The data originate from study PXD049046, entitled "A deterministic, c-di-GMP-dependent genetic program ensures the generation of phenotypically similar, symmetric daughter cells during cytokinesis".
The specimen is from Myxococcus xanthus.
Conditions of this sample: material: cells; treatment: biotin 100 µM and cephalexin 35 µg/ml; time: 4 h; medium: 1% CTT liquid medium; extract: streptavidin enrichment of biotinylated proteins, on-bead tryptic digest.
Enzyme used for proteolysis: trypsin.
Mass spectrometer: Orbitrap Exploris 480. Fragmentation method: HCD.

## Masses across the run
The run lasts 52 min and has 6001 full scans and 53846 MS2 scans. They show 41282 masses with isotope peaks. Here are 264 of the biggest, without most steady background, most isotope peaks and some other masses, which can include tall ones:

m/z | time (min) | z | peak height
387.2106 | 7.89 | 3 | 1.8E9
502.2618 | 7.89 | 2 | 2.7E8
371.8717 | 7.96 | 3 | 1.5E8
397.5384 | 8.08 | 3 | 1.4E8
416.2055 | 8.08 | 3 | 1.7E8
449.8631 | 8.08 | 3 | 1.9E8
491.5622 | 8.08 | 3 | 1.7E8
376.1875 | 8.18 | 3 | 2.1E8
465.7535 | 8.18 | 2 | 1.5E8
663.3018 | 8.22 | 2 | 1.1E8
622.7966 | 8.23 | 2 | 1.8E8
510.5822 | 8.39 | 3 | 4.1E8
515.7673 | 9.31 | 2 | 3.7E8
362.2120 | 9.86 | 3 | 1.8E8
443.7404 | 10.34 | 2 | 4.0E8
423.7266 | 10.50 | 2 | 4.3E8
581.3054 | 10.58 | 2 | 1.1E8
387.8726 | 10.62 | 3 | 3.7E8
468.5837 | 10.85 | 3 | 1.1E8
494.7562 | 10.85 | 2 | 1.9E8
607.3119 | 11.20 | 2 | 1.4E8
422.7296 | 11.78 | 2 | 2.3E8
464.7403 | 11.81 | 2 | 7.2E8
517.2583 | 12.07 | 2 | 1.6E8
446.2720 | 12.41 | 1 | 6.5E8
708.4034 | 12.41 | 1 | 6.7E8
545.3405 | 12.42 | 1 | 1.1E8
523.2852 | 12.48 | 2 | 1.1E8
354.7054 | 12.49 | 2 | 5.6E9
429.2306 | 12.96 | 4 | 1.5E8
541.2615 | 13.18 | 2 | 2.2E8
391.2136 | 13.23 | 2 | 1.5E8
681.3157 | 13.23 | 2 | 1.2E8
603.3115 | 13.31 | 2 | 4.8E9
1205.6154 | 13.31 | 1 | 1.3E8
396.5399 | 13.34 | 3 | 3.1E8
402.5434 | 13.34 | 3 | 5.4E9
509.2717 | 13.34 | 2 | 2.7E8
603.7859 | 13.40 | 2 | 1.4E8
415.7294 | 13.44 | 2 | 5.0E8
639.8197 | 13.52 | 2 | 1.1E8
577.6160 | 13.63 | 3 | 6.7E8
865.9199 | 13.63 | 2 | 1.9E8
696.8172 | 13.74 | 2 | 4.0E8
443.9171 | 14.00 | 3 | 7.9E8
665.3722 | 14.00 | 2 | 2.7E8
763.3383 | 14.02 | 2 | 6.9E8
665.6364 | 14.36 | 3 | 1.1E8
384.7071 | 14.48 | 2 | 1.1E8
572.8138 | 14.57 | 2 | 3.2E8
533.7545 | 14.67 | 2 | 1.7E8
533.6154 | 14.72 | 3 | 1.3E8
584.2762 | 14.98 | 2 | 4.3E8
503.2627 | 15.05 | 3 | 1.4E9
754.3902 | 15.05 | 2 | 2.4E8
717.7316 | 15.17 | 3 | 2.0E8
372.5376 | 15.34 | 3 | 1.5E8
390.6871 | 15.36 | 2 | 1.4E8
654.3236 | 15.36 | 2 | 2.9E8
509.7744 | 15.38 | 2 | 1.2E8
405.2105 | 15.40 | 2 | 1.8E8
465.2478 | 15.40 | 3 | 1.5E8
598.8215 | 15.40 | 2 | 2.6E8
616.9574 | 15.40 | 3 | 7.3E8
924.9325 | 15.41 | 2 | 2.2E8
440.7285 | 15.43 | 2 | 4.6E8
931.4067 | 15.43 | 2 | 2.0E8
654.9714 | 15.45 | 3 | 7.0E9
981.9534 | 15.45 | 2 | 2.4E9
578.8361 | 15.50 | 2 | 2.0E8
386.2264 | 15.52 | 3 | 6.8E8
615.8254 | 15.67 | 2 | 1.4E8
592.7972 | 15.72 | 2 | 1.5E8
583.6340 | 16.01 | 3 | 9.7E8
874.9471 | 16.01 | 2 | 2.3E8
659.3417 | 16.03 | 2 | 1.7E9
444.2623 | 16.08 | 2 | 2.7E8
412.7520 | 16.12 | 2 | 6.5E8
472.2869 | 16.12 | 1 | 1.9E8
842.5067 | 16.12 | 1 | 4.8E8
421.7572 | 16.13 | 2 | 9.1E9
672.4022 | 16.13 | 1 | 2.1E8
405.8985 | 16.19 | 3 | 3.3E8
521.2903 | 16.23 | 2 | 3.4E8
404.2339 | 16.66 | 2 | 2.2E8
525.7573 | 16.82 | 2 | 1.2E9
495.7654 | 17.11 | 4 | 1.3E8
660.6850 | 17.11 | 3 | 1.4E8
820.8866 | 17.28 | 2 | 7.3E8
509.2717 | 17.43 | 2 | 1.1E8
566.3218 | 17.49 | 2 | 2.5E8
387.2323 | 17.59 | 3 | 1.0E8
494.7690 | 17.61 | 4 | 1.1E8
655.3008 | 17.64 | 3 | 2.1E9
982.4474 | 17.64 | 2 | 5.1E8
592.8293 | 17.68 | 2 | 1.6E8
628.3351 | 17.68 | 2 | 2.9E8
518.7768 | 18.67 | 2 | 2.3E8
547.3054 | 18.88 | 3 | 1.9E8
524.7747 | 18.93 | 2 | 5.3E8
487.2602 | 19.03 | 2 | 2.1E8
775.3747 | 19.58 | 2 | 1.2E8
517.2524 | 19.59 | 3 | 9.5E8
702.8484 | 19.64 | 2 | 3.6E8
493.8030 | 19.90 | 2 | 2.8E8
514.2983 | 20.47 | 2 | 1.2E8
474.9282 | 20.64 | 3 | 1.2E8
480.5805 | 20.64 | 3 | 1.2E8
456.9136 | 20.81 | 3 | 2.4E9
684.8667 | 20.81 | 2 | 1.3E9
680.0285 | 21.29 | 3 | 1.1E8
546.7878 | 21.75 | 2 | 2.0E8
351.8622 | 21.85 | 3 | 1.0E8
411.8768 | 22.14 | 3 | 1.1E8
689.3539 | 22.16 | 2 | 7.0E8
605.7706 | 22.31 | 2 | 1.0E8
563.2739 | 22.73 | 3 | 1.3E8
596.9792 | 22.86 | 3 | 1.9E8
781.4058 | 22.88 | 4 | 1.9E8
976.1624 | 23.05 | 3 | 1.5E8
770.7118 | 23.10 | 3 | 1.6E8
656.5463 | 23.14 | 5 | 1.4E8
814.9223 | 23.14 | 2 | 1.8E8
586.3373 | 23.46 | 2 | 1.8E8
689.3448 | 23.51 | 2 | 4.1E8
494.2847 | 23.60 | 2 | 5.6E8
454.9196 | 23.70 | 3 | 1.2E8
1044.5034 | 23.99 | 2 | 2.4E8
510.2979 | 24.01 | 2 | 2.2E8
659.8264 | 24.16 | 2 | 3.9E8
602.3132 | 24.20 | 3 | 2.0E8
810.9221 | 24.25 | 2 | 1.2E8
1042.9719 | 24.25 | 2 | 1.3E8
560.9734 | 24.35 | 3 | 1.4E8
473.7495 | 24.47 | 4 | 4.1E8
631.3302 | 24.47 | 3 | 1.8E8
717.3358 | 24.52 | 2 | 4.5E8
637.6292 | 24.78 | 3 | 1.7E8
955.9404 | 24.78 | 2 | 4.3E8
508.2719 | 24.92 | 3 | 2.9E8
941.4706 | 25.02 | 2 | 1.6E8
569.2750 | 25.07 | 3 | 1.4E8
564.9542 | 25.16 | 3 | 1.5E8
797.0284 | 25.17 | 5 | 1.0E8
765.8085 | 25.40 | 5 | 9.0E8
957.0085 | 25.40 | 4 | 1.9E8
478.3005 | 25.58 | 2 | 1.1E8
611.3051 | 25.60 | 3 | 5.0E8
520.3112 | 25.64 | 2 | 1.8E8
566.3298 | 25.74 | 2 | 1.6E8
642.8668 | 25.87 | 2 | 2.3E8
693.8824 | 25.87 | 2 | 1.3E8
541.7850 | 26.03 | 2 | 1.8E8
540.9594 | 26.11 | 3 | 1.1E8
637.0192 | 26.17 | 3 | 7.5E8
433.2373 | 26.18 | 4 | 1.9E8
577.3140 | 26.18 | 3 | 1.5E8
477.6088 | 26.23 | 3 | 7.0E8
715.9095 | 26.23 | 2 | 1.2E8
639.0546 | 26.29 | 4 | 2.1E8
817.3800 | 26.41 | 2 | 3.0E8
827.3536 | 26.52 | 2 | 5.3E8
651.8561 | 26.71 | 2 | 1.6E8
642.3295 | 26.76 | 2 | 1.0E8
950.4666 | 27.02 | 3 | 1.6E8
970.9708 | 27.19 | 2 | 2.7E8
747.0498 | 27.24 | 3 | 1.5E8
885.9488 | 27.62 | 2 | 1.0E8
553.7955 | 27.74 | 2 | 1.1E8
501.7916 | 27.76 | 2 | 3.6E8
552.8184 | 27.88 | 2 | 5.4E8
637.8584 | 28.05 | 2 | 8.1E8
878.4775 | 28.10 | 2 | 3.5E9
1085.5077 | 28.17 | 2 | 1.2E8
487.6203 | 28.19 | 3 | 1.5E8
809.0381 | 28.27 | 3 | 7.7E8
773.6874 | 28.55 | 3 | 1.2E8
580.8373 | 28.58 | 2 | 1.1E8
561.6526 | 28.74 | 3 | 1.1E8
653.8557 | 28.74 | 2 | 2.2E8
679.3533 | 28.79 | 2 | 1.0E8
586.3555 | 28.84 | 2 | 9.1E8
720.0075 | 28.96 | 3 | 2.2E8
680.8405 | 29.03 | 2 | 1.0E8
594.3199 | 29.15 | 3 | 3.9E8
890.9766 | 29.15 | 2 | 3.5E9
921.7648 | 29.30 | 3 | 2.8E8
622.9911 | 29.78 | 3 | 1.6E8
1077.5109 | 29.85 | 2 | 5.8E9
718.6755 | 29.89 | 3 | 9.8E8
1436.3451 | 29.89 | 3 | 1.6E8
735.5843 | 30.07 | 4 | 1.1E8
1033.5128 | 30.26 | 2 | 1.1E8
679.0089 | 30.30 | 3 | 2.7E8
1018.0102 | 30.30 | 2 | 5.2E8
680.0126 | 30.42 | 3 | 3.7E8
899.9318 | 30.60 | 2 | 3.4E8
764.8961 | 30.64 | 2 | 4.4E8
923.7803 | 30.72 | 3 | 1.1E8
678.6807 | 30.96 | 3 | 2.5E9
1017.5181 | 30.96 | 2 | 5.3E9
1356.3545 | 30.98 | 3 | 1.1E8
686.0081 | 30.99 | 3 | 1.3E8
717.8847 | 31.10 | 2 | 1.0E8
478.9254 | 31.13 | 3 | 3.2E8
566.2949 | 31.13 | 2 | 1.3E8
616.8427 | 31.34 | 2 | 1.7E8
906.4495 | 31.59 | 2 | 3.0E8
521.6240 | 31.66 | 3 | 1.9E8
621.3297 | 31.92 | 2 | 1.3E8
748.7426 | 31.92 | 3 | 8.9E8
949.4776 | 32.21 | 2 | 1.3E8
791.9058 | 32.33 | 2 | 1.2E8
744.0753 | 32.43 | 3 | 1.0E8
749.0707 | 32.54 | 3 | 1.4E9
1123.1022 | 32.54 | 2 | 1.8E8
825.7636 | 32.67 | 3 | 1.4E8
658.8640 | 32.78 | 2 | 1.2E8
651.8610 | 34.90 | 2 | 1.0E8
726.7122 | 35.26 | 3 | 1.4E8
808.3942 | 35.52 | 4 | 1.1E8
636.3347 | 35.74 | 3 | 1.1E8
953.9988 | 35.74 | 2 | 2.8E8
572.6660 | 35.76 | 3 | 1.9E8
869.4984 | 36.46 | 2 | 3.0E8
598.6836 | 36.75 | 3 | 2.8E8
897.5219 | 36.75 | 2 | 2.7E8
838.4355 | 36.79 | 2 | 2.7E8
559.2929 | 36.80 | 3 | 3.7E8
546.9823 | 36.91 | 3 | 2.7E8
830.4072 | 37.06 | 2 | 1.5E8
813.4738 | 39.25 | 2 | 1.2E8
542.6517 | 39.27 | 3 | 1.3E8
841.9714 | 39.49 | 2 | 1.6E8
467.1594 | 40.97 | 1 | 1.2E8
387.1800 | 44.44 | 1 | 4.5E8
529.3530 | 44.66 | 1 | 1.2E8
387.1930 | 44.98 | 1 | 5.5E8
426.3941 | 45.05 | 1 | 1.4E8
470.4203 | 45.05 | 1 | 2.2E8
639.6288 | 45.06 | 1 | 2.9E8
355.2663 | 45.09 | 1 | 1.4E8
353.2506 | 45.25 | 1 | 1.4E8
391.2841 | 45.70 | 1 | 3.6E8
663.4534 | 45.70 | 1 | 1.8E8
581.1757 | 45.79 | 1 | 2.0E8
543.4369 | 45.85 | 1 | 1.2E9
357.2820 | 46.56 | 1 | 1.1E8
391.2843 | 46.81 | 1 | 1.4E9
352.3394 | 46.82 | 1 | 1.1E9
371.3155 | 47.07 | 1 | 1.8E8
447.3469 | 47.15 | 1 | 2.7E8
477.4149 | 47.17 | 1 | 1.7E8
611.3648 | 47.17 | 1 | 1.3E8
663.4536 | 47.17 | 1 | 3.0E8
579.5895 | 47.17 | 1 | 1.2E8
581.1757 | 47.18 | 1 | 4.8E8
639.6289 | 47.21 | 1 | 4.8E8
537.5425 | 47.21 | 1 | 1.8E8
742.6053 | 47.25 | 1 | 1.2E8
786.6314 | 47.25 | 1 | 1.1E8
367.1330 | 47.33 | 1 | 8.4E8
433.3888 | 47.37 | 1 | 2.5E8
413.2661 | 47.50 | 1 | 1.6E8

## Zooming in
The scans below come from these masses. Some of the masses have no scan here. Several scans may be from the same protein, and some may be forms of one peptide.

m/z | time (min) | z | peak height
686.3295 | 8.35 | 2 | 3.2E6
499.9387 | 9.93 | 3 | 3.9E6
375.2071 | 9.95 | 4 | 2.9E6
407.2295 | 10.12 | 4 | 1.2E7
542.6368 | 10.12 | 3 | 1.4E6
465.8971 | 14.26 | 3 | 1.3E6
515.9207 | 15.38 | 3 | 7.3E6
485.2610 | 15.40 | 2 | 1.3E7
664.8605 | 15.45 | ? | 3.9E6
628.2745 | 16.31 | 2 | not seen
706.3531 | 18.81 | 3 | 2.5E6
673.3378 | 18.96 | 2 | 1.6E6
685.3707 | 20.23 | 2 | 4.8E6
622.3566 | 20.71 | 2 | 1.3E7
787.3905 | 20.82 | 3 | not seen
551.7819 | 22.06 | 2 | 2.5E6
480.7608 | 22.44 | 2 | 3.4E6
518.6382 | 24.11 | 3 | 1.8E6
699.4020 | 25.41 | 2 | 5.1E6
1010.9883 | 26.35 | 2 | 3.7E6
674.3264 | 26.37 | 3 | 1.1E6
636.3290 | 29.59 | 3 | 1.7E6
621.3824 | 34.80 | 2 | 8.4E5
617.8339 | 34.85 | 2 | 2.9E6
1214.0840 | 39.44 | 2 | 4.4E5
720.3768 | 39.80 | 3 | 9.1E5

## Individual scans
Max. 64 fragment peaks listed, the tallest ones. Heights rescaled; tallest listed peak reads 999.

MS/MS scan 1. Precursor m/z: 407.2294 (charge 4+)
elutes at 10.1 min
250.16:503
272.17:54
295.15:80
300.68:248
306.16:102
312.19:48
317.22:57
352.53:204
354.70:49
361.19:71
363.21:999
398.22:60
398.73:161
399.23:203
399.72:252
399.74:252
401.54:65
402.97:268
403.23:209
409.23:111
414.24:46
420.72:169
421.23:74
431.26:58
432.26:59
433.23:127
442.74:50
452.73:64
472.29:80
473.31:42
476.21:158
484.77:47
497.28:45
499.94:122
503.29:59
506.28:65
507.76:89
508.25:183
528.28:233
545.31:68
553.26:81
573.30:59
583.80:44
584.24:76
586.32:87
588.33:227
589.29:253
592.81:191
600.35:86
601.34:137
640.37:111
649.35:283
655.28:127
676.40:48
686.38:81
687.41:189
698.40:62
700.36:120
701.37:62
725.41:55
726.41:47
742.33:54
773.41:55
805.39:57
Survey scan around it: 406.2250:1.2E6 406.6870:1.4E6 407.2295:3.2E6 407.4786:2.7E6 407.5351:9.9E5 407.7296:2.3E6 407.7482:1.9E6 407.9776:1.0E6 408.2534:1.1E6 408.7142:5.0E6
Ion assignments:
272.17	y2 +PR
250.16	y4++ +AR
725.41	y6 +PE
363.21	y6++
420.72	y7++ +D
484.77	y8++ +K
528.28	y9++ +S
352.53	y9+++
592.81	y10++ +E
649.35	y11++ +I
433.23	y11+++
499.94	y13+++ +TV
354.70	y6-NH3++
583.80	y10-H2O++
640.37	b6-H2O
442.74	b8-NH3++
402.97	precursor-NH3++++
403.23	precursor-NH3++++ 13C
Candidate: KTVIESKDPEARPR [very high]
From: DNA-directed RNA polymerase subunit beta' (rpoC, Q1D7U2)

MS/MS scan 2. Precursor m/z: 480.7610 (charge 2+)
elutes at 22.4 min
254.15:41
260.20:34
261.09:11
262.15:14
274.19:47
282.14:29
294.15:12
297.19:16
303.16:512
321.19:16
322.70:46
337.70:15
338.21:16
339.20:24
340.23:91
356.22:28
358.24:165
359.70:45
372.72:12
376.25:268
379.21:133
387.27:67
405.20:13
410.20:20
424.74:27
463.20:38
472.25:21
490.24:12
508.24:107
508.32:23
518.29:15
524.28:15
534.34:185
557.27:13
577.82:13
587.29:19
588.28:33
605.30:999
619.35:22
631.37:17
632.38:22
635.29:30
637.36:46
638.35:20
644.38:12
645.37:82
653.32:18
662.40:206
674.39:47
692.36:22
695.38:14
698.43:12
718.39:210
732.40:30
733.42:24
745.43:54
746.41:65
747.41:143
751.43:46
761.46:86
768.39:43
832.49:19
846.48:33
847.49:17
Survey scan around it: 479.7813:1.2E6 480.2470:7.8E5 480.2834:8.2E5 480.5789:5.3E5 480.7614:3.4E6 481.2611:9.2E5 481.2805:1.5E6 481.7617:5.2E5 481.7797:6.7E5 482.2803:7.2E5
Ion assignments:
379.21	y3 +GFR
605.30	y5 +PE
303.16	y5++
718.39	y6 +L
359.70	y6++
356.22	b3 +ELL
490.24	y4-H2O
587.29	y5-H2O
588.28	y5-NH3
294.15	y5-H2O++
338.21	b3-H2O
768.39	b7-H2O
472.25	precursor-NH3++
Candidate: ELLPEGFR [very high]
From: Uncharacterized AAA domain-containing protein ycf46 (MXAN_5695, Q1D0J0)
Probable second peptide in the scan: EAVQFLVR, charge 2, m/z 481.28; its peaks: y2 274.19, y3 387.27, y4 534.34, y5 662.40, y6 761.46

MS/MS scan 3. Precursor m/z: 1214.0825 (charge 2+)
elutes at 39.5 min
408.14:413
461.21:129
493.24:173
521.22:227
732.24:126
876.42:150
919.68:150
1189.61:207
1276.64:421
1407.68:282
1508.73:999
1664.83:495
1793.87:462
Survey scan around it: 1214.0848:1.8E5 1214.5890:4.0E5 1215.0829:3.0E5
Ion assignments:
1189.61	y11
1276.64	y12 +S
1407.68	y13 +M
1508.73	y14 +T
1664.83	y16 +GV
1793.87	y17 +E
408.14	b3 +YED
521.22	b4 +I
Candidate: YEDIIEGVTMSEALDEVTGLSR [high]
From: DNA-directed RNA polymerase subunit beta' (rpoC, Q1D7U2)

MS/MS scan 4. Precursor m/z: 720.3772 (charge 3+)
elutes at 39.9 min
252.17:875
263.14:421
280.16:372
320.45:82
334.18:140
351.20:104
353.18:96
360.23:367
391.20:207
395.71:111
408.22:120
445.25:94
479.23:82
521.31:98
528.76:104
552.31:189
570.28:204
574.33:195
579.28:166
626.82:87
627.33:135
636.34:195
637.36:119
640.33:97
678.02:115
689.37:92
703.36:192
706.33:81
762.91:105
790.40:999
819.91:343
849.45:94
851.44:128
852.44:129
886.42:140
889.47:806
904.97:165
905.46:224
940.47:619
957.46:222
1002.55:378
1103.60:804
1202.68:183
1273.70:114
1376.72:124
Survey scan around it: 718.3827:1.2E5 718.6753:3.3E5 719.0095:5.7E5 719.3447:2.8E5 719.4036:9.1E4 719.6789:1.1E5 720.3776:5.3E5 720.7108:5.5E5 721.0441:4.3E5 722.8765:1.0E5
Ion assignments: -
Candidate: unassigned

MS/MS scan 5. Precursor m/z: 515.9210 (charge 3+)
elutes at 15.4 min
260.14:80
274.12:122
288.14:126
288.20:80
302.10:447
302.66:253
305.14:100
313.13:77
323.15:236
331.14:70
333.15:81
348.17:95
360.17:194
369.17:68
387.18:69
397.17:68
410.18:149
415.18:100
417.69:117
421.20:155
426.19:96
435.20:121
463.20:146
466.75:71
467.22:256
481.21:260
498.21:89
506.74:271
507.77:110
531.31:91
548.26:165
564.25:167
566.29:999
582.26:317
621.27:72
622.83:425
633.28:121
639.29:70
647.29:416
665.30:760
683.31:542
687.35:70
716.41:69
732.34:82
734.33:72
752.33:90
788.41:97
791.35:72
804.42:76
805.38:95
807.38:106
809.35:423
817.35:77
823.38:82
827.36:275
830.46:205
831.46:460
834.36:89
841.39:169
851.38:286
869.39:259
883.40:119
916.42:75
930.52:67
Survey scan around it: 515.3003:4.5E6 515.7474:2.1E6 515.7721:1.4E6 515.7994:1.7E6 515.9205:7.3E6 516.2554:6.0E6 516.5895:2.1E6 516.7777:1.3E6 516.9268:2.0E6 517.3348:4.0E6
Ion assignments:
302.66	y5++
360.17	y6++ +D
834.36	y7 +D
417.69	y7++
467.22	y8++ +V
566.29	y10++ +VV
622.83	y11++ +I
687.35	y12++ +E
302.10	b3 +N(+0.98)GE
415.18	b4 +I
397.17	b4-H2O
Candidate: N(+0.98)GEIVVVDDSGRER [very high]
From: DNA-directed RNA polymerase subunit beta' (rpoC, Q1D7U2)

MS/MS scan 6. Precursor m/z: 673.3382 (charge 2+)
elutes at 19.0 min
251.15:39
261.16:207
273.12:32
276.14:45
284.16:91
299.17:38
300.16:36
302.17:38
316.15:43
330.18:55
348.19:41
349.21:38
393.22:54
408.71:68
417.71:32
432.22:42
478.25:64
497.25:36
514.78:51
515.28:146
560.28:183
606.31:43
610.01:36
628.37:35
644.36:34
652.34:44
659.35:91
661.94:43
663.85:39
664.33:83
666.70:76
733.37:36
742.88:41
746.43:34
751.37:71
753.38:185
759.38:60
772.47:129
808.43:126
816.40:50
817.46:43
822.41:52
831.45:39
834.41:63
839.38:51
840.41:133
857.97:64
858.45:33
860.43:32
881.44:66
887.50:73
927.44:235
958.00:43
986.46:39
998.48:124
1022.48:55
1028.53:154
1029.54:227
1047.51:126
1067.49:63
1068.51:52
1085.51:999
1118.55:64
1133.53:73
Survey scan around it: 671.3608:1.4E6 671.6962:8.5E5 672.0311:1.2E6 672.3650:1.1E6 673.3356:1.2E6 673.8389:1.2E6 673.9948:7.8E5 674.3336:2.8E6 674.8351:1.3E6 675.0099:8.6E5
Ion assignments:
349.21	y3 +TTK
478.25	y4 +E
606.31	y5 +Q
753.38	y6 +F
840.41	y7 +S
927.44	y8 +S
998.48	y9 +A
1085.51	y10 +S
261.16	b2 +FI
348.19	b3 +S
822.41	y7-H2O
1067.49	y10-H2O
330.18	b3-H2O
664.33	precursor-H2O++
276.14	int(FQ)
Candidate: FISASSFQETTK [very high]
From: DNA-directed RNA polymerase subunit beta' (rpoC, Q1D7U2)

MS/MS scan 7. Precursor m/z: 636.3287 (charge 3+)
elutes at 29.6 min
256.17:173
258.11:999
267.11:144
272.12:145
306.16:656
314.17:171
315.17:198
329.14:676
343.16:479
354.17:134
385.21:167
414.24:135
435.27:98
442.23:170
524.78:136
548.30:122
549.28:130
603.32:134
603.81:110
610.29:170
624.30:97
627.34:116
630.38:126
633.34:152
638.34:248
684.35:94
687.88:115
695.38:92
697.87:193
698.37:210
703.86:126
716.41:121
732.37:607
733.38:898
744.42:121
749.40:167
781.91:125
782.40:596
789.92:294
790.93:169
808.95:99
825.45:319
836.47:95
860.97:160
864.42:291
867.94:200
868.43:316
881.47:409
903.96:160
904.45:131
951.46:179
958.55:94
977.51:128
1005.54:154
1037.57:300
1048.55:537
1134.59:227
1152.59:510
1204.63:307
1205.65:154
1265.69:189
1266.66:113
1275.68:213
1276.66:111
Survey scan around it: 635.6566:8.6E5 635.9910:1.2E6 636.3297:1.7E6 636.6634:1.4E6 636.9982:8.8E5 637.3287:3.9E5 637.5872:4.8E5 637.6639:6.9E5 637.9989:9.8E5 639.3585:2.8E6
Ion assignments:
548.30	y5
695.38	y6 +F
782.40	y7 +S
881.47	y8 +V
1037.57	y10 +GV
1152.59	y11 +D
1265.69	y12 +I
633.34	y12++
697.87	y13++ +E
733.38	y14++ +A
789.92	y15++ +I
825.45	y16++ +A
860.97	y17++ +A
258.11	b3 +DAA
329.14	b4 +A
442.23	b5 +I
1134.59	y11-H2O
624.30	b7-H2O
414.24	a5
256.17	int(AAI)
272.12	int(DGV)
314.17	int(IAE)
385.21	int(AIAE)
698.37	y13++ 13C
Candidate: DAAAIAEIDGVVSFGKDTK [very high]
From: DNA-directed RNA polymerase subunit beta' (rpoC, Q1D7U2)

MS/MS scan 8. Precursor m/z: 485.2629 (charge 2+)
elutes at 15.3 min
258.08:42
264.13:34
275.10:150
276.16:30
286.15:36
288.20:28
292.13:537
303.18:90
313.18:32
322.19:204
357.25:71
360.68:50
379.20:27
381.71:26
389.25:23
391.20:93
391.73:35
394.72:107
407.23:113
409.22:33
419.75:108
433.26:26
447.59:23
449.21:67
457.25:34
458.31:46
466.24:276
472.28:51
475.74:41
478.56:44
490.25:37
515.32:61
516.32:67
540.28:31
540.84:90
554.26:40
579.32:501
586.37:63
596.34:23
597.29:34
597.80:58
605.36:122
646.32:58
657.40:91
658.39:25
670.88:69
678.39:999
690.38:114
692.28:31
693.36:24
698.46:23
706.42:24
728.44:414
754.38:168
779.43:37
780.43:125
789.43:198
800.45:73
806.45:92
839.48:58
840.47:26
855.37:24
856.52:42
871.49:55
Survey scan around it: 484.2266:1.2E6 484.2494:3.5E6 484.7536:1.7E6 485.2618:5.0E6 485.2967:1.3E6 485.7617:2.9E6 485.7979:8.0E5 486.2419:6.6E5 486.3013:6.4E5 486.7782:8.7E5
Ion assignments:
303.18	y3 +GAR
466.24	y4 +Y
579.32	y5 +I
678.39	y6 +V
806.45	y7 +Q
292.13	b2 +YQ
391.20	b3 +V
286.15	y3-NH3
449.21	y4-NH3
789.43	y7-NH3
275.10	b2-NH3
264.13	a2
Candidate: YQVIYGAR [very high]
From: DNA-directed RNA polymerase subunit beta' (rpoC, Q1D7U2)

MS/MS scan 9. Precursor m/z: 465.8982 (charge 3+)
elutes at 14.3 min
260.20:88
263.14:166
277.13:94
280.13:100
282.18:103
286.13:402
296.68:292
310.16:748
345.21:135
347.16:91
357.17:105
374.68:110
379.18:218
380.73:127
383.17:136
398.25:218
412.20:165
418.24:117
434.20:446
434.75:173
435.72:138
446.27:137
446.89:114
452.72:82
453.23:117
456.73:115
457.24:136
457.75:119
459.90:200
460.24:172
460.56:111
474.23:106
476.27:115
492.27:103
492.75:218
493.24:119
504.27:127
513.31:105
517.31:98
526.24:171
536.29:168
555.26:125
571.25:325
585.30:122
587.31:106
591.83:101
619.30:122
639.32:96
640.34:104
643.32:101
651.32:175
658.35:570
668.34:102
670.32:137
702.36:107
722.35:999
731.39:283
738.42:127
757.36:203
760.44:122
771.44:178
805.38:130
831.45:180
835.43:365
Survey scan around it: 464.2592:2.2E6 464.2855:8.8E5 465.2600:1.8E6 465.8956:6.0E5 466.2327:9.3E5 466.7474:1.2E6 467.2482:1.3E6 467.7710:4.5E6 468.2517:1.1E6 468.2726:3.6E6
Ion assignments:
347.16	y3 +GDR
434.20	y4 +S
571.25	y5 +H
286.13	y5++
670.32	y6 +V
757.36	y7 +S
379.18	y7++
435.72	y8++ +I
492.75	y9++ +N
446.89	y10+++ +K(+226.08)
412.20	b2 +GK(+226.08)
526.24	b3 +N
639.32	b4 +I
277.13	y5-H2O++
459.90	precursor-H2O+++
Candidate: GK(+226.08)NISVHSGDR [high]
From: DNA-directed RNA polymerase subunit beta' (rpoC, Q1D7U2)

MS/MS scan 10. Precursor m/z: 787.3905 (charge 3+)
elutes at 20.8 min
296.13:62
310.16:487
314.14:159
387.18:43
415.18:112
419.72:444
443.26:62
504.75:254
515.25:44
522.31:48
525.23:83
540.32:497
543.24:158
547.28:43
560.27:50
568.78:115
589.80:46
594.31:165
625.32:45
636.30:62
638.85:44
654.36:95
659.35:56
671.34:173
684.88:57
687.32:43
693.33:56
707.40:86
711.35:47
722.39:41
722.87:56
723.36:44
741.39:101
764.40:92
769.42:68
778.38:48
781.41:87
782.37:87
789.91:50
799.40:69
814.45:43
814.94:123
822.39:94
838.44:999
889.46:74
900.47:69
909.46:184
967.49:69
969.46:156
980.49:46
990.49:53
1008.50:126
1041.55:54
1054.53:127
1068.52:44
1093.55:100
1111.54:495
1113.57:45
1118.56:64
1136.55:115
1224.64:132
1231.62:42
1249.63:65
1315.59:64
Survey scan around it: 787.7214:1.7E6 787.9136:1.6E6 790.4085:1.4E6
Ion assignments: -
Candidate: no confident match

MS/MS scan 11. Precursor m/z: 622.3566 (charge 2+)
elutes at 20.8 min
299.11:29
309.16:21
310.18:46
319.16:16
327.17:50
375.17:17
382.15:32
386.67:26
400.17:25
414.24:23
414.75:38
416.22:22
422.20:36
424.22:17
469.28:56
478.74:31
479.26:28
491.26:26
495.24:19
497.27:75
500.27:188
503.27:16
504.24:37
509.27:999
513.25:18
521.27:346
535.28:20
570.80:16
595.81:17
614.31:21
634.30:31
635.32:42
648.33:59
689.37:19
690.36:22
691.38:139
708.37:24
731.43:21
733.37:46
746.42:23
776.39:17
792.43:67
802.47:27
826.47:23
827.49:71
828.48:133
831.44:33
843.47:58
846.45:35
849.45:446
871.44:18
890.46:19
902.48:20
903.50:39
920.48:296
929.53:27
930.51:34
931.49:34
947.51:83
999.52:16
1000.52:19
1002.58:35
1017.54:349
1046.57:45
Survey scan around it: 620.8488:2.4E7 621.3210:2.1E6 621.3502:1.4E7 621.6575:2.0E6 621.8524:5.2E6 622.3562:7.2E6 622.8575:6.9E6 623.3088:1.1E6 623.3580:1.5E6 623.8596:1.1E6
Ion assignments:
310.18	y2 +YK
424.22	y3 +N
521.27	y4 +P
691.38	y6 +GL
792.43	y7 +T
849.45	y8 +G
920.48	y9 +A
1017.54	y10 +P
509.27	y10++
503.27	y4-H2O
831.44	y8-H2O
416.22	y8-H2O++
902.48	y9-H2O
999.52	y10-H2O
1000.52	y10-NH3
500.27	y10-H2O++
327.17	int(PAGT)
375.17	int(PNY)
497.27	int(PAGTGL)
Candidate: LIPAGTGLPNYK [very high]
From: DNA-directed RNA polymerase subunit beta' (rpoC, Q1D7U2)

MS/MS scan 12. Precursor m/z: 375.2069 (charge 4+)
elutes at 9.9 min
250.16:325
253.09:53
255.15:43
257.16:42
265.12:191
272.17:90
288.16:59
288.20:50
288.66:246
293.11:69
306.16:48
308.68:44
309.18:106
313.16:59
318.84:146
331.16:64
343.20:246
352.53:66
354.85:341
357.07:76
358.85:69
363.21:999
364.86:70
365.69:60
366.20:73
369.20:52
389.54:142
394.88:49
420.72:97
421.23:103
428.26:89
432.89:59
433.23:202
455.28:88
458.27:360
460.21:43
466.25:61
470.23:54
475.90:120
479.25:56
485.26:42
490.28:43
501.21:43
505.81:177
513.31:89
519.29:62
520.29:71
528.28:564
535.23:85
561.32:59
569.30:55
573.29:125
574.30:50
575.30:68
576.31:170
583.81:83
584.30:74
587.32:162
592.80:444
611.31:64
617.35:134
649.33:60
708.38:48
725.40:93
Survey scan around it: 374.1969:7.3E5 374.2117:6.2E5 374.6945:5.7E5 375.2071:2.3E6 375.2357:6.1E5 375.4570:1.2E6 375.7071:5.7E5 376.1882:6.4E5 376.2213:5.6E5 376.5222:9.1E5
Against scan 1, this peptide measures about 128.09 Da lighter. Shared peaks include that scan's y4++, y6, y6++, y7++, y9++, y9+++, y10++ and y11+++.
Ion assignments:
272.17	y2 +PR
250.16	y4++ +AR
725.40	y6 +PE
363.21	y6++
420.72	y7++ +D
528.28	y9++ +SK
352.53	y9+++
592.80	y10++ +E
433.23	y11+++ +I
466.25	y12+++ +V
255.15	y2-NH3
306.16	y5-NH3++
708.38	y6-NH3
583.81	y10-H2O++
584.30	y10-NH3++
331.16	int(SKD)
Candidate: TVIESKDPEARPR [very high]
From: DNA-directed RNA polymerase subunit beta' (rpoC, Q1D7U2)

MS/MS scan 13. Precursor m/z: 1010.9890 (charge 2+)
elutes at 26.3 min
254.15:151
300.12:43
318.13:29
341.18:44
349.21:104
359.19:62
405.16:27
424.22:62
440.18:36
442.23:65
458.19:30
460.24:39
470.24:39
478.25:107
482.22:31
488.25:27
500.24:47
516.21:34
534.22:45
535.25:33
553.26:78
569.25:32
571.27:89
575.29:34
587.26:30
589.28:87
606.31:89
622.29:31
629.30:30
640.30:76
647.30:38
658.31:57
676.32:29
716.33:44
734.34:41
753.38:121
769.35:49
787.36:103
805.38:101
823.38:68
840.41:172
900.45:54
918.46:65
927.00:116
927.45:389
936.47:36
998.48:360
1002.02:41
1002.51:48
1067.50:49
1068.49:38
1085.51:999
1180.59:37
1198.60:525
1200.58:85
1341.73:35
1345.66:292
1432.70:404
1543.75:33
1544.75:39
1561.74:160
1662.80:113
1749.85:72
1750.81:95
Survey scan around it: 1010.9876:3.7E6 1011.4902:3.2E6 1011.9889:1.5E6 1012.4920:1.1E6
Against scan 6, this peptide measures about 675.30 Da heavier. The peaks in common include scan 6's y3, y4, y5, y6, y7, y8, y9 and y10. Moved by the same mass: that scan's b2 to 936.47 (b9 here).
Ion assignments:
349.21	y3 +TTK
478.25	y4 +E
606.31	y5 +Q
753.38	y6 +F
840.41	y7 +S
927.45	y8 +S
998.48	y9 +A
1085.51	y10 +S
1198.60	y11 +I
1345.66	y12 +F
1432.70	y13 +S
1561.74	y14 +E
1662.80	y15 +T
359.19	b4
460.24	b5 +T
589.28	b6 +E
676.32	b7 +S
823.38	b8 +F
936.47	b9 +I
1067.50	y10-H2O
1068.49	y10-NH3
1180.59	y11-H2O
254.15	b3-H2O
341.18	b4-H2O
442.23	b5-H2O
571.27	b6-H2O
658.31	b7-H2O
805.38	b8-H2O
918.46	b9-H2O
300.12	int(STE-H2O)
318.13	int(STE)
405.16	int(STES)
Candidate: ASLSTESFISASSFQETTK [very high]
From: DNA-directed RNA polymerase subunit beta' (rpoC, Q1D7U2)

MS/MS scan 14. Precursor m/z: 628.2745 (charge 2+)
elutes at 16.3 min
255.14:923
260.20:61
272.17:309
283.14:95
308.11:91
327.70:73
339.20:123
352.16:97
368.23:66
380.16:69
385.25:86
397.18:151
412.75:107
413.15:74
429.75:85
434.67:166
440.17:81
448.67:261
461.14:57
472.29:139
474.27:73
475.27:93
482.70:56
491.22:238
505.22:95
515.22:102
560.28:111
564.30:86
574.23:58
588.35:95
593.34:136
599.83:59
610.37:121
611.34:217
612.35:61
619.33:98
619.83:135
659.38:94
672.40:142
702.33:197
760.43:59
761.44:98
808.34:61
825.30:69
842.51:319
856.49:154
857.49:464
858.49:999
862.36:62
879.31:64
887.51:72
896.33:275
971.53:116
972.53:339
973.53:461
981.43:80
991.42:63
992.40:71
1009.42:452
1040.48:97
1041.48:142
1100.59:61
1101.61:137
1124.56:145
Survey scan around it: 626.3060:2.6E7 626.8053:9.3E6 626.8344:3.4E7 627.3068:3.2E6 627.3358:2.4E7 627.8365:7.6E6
Ion assignments:
308.11	b2 +FC(+57.02)
825.30	b6
413.15	b6++
896.33	b7 +A
448.67	b7++
1009.42	b8 +L
505.22	b8++
879.31	b7-NH3
991.42	b8-H2O
Candidate: FC(+57.02)KNC(+57.02)DALID [high]
From: Large ribosomal subunit protein uL24 (rplX, Q1D764)

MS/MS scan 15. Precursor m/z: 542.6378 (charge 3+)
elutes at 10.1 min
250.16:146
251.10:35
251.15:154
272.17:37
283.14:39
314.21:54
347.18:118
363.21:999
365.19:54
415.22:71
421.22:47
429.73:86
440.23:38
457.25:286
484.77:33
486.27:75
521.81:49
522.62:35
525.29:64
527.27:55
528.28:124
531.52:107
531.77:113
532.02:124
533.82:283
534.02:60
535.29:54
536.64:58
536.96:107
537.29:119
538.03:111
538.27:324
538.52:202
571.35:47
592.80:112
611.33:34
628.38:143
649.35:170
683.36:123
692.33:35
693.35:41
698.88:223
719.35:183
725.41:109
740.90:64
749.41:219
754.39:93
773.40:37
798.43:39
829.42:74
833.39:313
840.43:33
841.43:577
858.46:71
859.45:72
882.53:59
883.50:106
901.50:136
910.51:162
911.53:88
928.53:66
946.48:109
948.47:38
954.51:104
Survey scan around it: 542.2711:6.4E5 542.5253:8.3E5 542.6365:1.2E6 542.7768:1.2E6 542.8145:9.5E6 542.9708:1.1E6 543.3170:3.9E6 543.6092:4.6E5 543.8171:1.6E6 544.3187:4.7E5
Same neutral mass as scan 1, in a different charge state and at about the same time. The peaks in common include that scan's y2, y4++, y6, y6++, y8++, y9++, y10++ and y11++.
Ion assignments:
272.17	y2 +PR
250.16	y4++ +AR
725.41	y6 +PE
363.21	y6++
840.43	y7 +D
484.77	y8++ +K
528.28	y9++ +S
592.80	y10++ +E
649.35	y11++ +I
698.88	y12++ +V
749.41	y13++ +T
571.35	b5
901.50	b8 +SKD
740.90	y13-NH3++
536.64	precursor-H2O+++
536.96	precursor-NH3+++
314.21	int(TVI)
537.29	precursor-NH3+++ 13C
Candidate: KTVIESKDPEARPR [very high]
From: DNA-directed RNA polymerase subunit beta' (rpoC, Q1D7U2)

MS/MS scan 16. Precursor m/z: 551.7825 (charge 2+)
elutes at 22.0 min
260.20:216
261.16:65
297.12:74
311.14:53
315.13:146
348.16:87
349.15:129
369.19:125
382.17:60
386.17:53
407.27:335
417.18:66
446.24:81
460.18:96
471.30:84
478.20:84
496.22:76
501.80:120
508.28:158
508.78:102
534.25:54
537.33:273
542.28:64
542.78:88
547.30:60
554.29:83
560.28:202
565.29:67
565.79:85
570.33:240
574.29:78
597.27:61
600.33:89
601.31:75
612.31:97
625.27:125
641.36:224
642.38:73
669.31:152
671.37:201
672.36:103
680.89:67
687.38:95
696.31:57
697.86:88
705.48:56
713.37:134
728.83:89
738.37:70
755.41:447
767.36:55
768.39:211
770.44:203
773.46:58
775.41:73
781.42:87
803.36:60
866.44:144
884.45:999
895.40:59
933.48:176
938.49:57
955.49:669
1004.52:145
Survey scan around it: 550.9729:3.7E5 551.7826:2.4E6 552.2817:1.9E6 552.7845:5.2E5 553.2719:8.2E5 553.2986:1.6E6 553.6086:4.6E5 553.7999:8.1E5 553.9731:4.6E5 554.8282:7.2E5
Ion assignments: -
Candidate: no peptide assigned

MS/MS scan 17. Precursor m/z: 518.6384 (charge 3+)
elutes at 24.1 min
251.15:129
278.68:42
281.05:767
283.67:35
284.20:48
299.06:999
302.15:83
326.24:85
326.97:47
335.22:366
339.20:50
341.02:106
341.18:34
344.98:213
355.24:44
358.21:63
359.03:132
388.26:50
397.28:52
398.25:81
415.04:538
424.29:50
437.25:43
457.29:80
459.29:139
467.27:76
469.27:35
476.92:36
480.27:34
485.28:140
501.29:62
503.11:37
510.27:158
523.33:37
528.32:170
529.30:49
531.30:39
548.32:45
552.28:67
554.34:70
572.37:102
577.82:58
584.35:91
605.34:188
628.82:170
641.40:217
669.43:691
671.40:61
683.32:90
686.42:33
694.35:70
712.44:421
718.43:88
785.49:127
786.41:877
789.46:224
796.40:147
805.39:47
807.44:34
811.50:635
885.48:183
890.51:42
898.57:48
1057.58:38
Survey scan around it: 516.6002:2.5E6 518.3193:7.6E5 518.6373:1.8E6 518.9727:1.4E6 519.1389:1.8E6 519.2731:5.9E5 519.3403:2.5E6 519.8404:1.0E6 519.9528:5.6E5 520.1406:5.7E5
Ion assignments:
388.26	y4
459.29	y5 +A
572.37	y6 +L
669.43	y7 +P
335.22	y7++
398.25	b3 +RLQ
485.28	b4 +S
584.35	b5 +V
786.41	b7 +SD
885.48	b8 +V
548.32	b10++ +PL
467.27	b4-H2O
283.67	b5-H2O++
457.29	a4
339.20	int(PLAG)
355.24	int(LAGL)
523.33	int(PLAGLA)
Candidate: RLQSVSDVPLAGLAK [very high]
From: Uncharacterized AAA domain-containing protein ycf46 (MXAN_5695, Q1D0J0)

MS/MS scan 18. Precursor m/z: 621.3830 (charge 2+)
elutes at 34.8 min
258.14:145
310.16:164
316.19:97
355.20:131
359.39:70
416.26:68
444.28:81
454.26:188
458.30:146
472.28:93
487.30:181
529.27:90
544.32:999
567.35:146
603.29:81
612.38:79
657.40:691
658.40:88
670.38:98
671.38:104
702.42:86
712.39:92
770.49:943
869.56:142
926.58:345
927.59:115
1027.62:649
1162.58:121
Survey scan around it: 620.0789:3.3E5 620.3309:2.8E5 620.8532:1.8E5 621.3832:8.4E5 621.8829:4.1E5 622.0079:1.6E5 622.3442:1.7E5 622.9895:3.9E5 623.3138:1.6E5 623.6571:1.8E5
Ion assignments:
416.26	y4
487.30	y5 +A
544.32	y6 +G
657.40	y7 +L
770.49	y8 +L
869.56	y9 +V
926.58	y10 +G
1027.62	y11 +T
316.19	b3 +TLT
472.28	b5 +GV
355.20	b4-H2O
454.26	b5-H2O
567.35	b6-H2O
444.28	a5
612.38	precursor-H2O++
258.14	int(TGV)
Candidate: TLTGVLLGAALGR [very high]
From: DUF2085 domain-containing protein (BHS09_23035, A0AAE6G2E9)

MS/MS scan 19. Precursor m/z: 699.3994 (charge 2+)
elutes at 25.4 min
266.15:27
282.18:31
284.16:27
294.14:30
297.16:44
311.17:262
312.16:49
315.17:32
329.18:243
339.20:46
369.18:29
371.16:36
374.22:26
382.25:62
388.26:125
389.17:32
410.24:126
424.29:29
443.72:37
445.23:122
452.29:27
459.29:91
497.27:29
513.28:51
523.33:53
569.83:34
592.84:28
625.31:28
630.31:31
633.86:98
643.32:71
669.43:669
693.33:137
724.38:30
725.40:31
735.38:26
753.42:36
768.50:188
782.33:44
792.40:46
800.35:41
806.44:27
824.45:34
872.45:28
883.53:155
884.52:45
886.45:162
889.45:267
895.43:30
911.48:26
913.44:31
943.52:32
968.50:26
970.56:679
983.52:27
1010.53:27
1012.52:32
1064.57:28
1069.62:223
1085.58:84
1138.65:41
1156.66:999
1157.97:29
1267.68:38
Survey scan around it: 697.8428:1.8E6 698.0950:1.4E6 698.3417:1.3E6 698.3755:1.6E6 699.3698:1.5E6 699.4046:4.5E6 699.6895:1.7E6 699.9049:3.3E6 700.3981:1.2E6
Compared with scan 17, the neutral mass is about 156.11 Da lighter. Recurring here: that scan's y4, y5 and y7. Shifted by that mass: scan 17's b4 to 329.18 (b3 here), b7 to 630.31 (b6 here).
Ion assignments:
388.26	y4
459.29	y5 +A
669.43	y7 +PL
768.50	y8 +V
883.53	y9 +D
970.56	y10 +S
1069.62	y11 +V
1156.66	y12 +S
329.18	b3 +LQS
630.31	b6 +VSD
1138.65	y12-H2O
569.83	y12-H2O++
1267.68	y13-NH3
633.86	y13-H2O++
311.17	b3-H2O
312.16	b3-NH3
410.24	b4-H2O
497.27	b5-H2O
282.18	int(PLA)
297.16	int(QSV-H2O)
315.17	int(QSV)
339.20	int(PLAG)
389.17	int(SVSD)
452.29	int(PLAGL)
523.33	int(PLAGLA)
Candidate: LQSVSDVPLAGLAK [high]
From: Uncharacterized AAA domain-containing protein ycf46 (MXAN_5695, Q1D0J0)

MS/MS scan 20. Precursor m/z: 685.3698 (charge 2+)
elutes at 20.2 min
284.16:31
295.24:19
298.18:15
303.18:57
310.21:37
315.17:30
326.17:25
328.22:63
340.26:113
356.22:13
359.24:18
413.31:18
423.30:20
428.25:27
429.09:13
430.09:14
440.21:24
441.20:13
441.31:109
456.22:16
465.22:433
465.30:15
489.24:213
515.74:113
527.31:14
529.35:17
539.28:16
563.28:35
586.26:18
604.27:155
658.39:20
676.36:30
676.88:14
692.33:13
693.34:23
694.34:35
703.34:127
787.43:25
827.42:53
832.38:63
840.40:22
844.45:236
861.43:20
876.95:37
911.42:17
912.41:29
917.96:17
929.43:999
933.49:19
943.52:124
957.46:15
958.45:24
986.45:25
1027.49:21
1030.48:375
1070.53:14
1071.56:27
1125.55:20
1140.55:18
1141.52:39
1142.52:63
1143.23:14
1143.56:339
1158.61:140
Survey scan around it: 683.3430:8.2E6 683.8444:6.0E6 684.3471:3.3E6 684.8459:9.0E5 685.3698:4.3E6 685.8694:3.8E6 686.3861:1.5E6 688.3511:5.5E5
Ion assignments:
303.18	y2 +QR
489.24	y4 +GE
604.27	y5 +N(+0.98)
703.34	y6 +V
832.38	y7 +E
929.43	y8 +P
465.22	y8++
1030.48	y9 +T
515.74	y9++
1143.56	y10 +I
340.26	b3 +LII
441.31	b4 +T
586.26	y5-H2O
911.42	y8-H2O
912.41	y8-NH3
456.22	y8-H2O++
1125.55	y10-H2O
563.28	y10-H2O++
423.30	b4-H2O
413.31	a4
676.36	precursor-H2O++
310.21	int(IIT-H2O)
326.17	int(PEV)
328.22	int(IIT)
441.20	int(PEVN(+0.98))
Candidate: LIITPEVN(+0.98)GEQR [very high]
From: DNA-directed RNA polymerase subunit beta' (rpoC, Q1D7U2)

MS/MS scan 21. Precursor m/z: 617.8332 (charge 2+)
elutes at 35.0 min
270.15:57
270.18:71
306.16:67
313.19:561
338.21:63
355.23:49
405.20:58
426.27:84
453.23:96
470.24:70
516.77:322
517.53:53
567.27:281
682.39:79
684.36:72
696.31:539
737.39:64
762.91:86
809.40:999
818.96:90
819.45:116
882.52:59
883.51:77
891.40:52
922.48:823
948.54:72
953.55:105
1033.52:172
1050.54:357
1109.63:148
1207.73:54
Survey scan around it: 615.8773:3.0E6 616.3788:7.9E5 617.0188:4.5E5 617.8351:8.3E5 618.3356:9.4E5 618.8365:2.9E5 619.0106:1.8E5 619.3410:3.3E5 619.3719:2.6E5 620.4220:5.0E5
Ion assignments:
306.16	y2 +MR
453.23	y3 +F
567.27	y4 +N
696.31	y5 +E
809.40	y6 +L
405.20	y6++
922.48	y7 +I
1050.54	y8 +Q
313.19	b3 +ALQ
426.27	b4 +I
1033.52	y8-NH3
516.77	y8-H2O++
355.23	int(LQI)
Candidate: ALQILENFMR [very high]
From: Uncharacterized AAA domain-containing protein ycf46 (MXAN_5695, Q1D0J0)
Probable second peptide in the scan: IVIGVEEGVASIVLHDAK, charge 3, m/z 617.02; its peaks: y4 470.24, y6 682.39, y9 953.55, y11 1109.63

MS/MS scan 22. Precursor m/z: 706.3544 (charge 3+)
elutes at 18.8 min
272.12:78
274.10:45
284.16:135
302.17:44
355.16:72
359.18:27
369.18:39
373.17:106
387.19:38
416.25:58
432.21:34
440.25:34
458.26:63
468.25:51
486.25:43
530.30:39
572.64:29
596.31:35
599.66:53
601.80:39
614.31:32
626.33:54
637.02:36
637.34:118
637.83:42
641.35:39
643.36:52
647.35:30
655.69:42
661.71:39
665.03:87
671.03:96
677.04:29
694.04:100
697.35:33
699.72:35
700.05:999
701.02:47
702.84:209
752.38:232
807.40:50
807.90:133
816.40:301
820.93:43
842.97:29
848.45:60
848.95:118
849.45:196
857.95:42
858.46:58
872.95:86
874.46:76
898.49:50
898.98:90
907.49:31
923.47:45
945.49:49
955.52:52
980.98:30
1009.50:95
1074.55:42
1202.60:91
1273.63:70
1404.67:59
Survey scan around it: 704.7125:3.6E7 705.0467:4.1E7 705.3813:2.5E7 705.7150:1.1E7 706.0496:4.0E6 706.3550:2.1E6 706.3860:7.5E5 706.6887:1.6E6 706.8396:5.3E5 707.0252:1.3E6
Ion assignments:
416.25	y4
530.30	y5 +N
874.46	y8 +SEK
945.49	y9 +A
1074.55	y10 +E
1202.60	y12 +GA
601.80	y12++
1273.63	y13 +A
637.34	y13++
1404.67	y14 +M
702.84	y14++
752.38	y15++ +V
816.40	y16++ +Q
872.95	y17++ +I
923.47	y18++ +T
980.98	y19++ +D
1009.50	y20++ +G
272.12	b3 +VGD
373.17	b4 +T
486.25	b5 +I
614.31	b6 +Q
302.17	y3-NH3
807.40	y16-H2O++
807.90	y16-NH3++
355.16	b4-H2O
468.25	b5-H2O
596.31	b6-H2O
274.10	int(GDT)
Candidate: VGDTIQVMAGAEASEKNPATK [very high]
From: Large ribosomal subunit protein uL24 (rplX, Q1D764)

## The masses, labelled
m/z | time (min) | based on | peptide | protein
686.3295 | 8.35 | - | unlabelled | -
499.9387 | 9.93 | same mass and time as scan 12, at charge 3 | TVIESKDPEARPR | rpoC
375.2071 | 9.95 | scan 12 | TVIESKDPEARPR | rpoC
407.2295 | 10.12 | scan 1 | KTVIESKDPEARPR | rpoC
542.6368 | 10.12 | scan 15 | KTVIESKDPEARPR | rpoC
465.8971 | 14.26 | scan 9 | GK(+226.08)NISVHSGDR | rpoC
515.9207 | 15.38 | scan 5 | N(+0.98)GEIVVVDDSGRER | rpoC
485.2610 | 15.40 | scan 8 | YQVIYGAR | rpoC
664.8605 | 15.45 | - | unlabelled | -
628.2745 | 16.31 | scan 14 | FC(+57.02)KNC(+57.02)DALID | rplX
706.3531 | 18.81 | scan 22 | VGDTIQVMAGAEASEKNPATK | rplX
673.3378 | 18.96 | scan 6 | FISASSFQETTK | rpoC
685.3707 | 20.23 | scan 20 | LIITPEVN(+0.98)GEQR | rpoC
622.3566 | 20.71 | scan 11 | LIPAGTGLPNYK | rpoC
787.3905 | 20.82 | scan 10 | unlabelled | -
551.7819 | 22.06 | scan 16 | unlabelled | -
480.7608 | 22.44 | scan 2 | ELLPEGFR | Uncharacterized AAA domain-containing protein ycf46 (Q1D0J0)
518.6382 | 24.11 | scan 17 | RLQSVSDVPLAGLAK | Uncharacterized AAA domain-containing protein ycf46 (Q1D0J0)
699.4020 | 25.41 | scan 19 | LQSVSDVPLAGLAK | Uncharacterized AAA domain-containing protein ycf46 (Q1D0J0)
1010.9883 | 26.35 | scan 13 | ASLSTESFISASSFQETTK | rpoC
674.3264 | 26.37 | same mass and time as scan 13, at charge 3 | ASLSTESFISASSFQETTK | rpoC
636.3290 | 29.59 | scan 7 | DAAAIAEIDGVVSFGKDTK | rpoC
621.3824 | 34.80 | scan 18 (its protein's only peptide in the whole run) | TLTGVLLGAALGR | DUF2085 domain-containing protein (A0AAE6G2E9) (rests on one peptide)
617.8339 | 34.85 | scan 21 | ALQILENFMR | Uncharacterized AAA domain-containing protein ycf46 (Q1D0J0)
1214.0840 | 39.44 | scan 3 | YEDIIEGVTMSEALDEVTGLSR | rpoC
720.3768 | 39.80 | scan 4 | unlabelled | -

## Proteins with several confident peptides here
- Scans 1, 3, 5, 6, 7, 8, 9, 11, 12, 13, 15 and 20: 11 peptides of DNA-directed RNA polymerase subunit beta' (rpoC, Q1D7U2). These scans cover residues 970-983, 986-993, 1028-1063, 1138-1156, 1161-1172, 1184-1194, 1303-1321 and 1347-1358 of its 1403 residues.
- Scans 2, 17, 19 and 21: 4 peptides of Uncharacterized AAA domain-containing protein ycf46 (MXAN_5695, Q1D0J0). These scans cover residues 120-129, 229-243 and 557-564 of its 585 residues.
- Scans 14 and 22: 2 peptides of Large ribosomal subunit protein uL24 (rplX, Q1D764). These scans cover residues 6-26 and 102-111 of its 111 residues.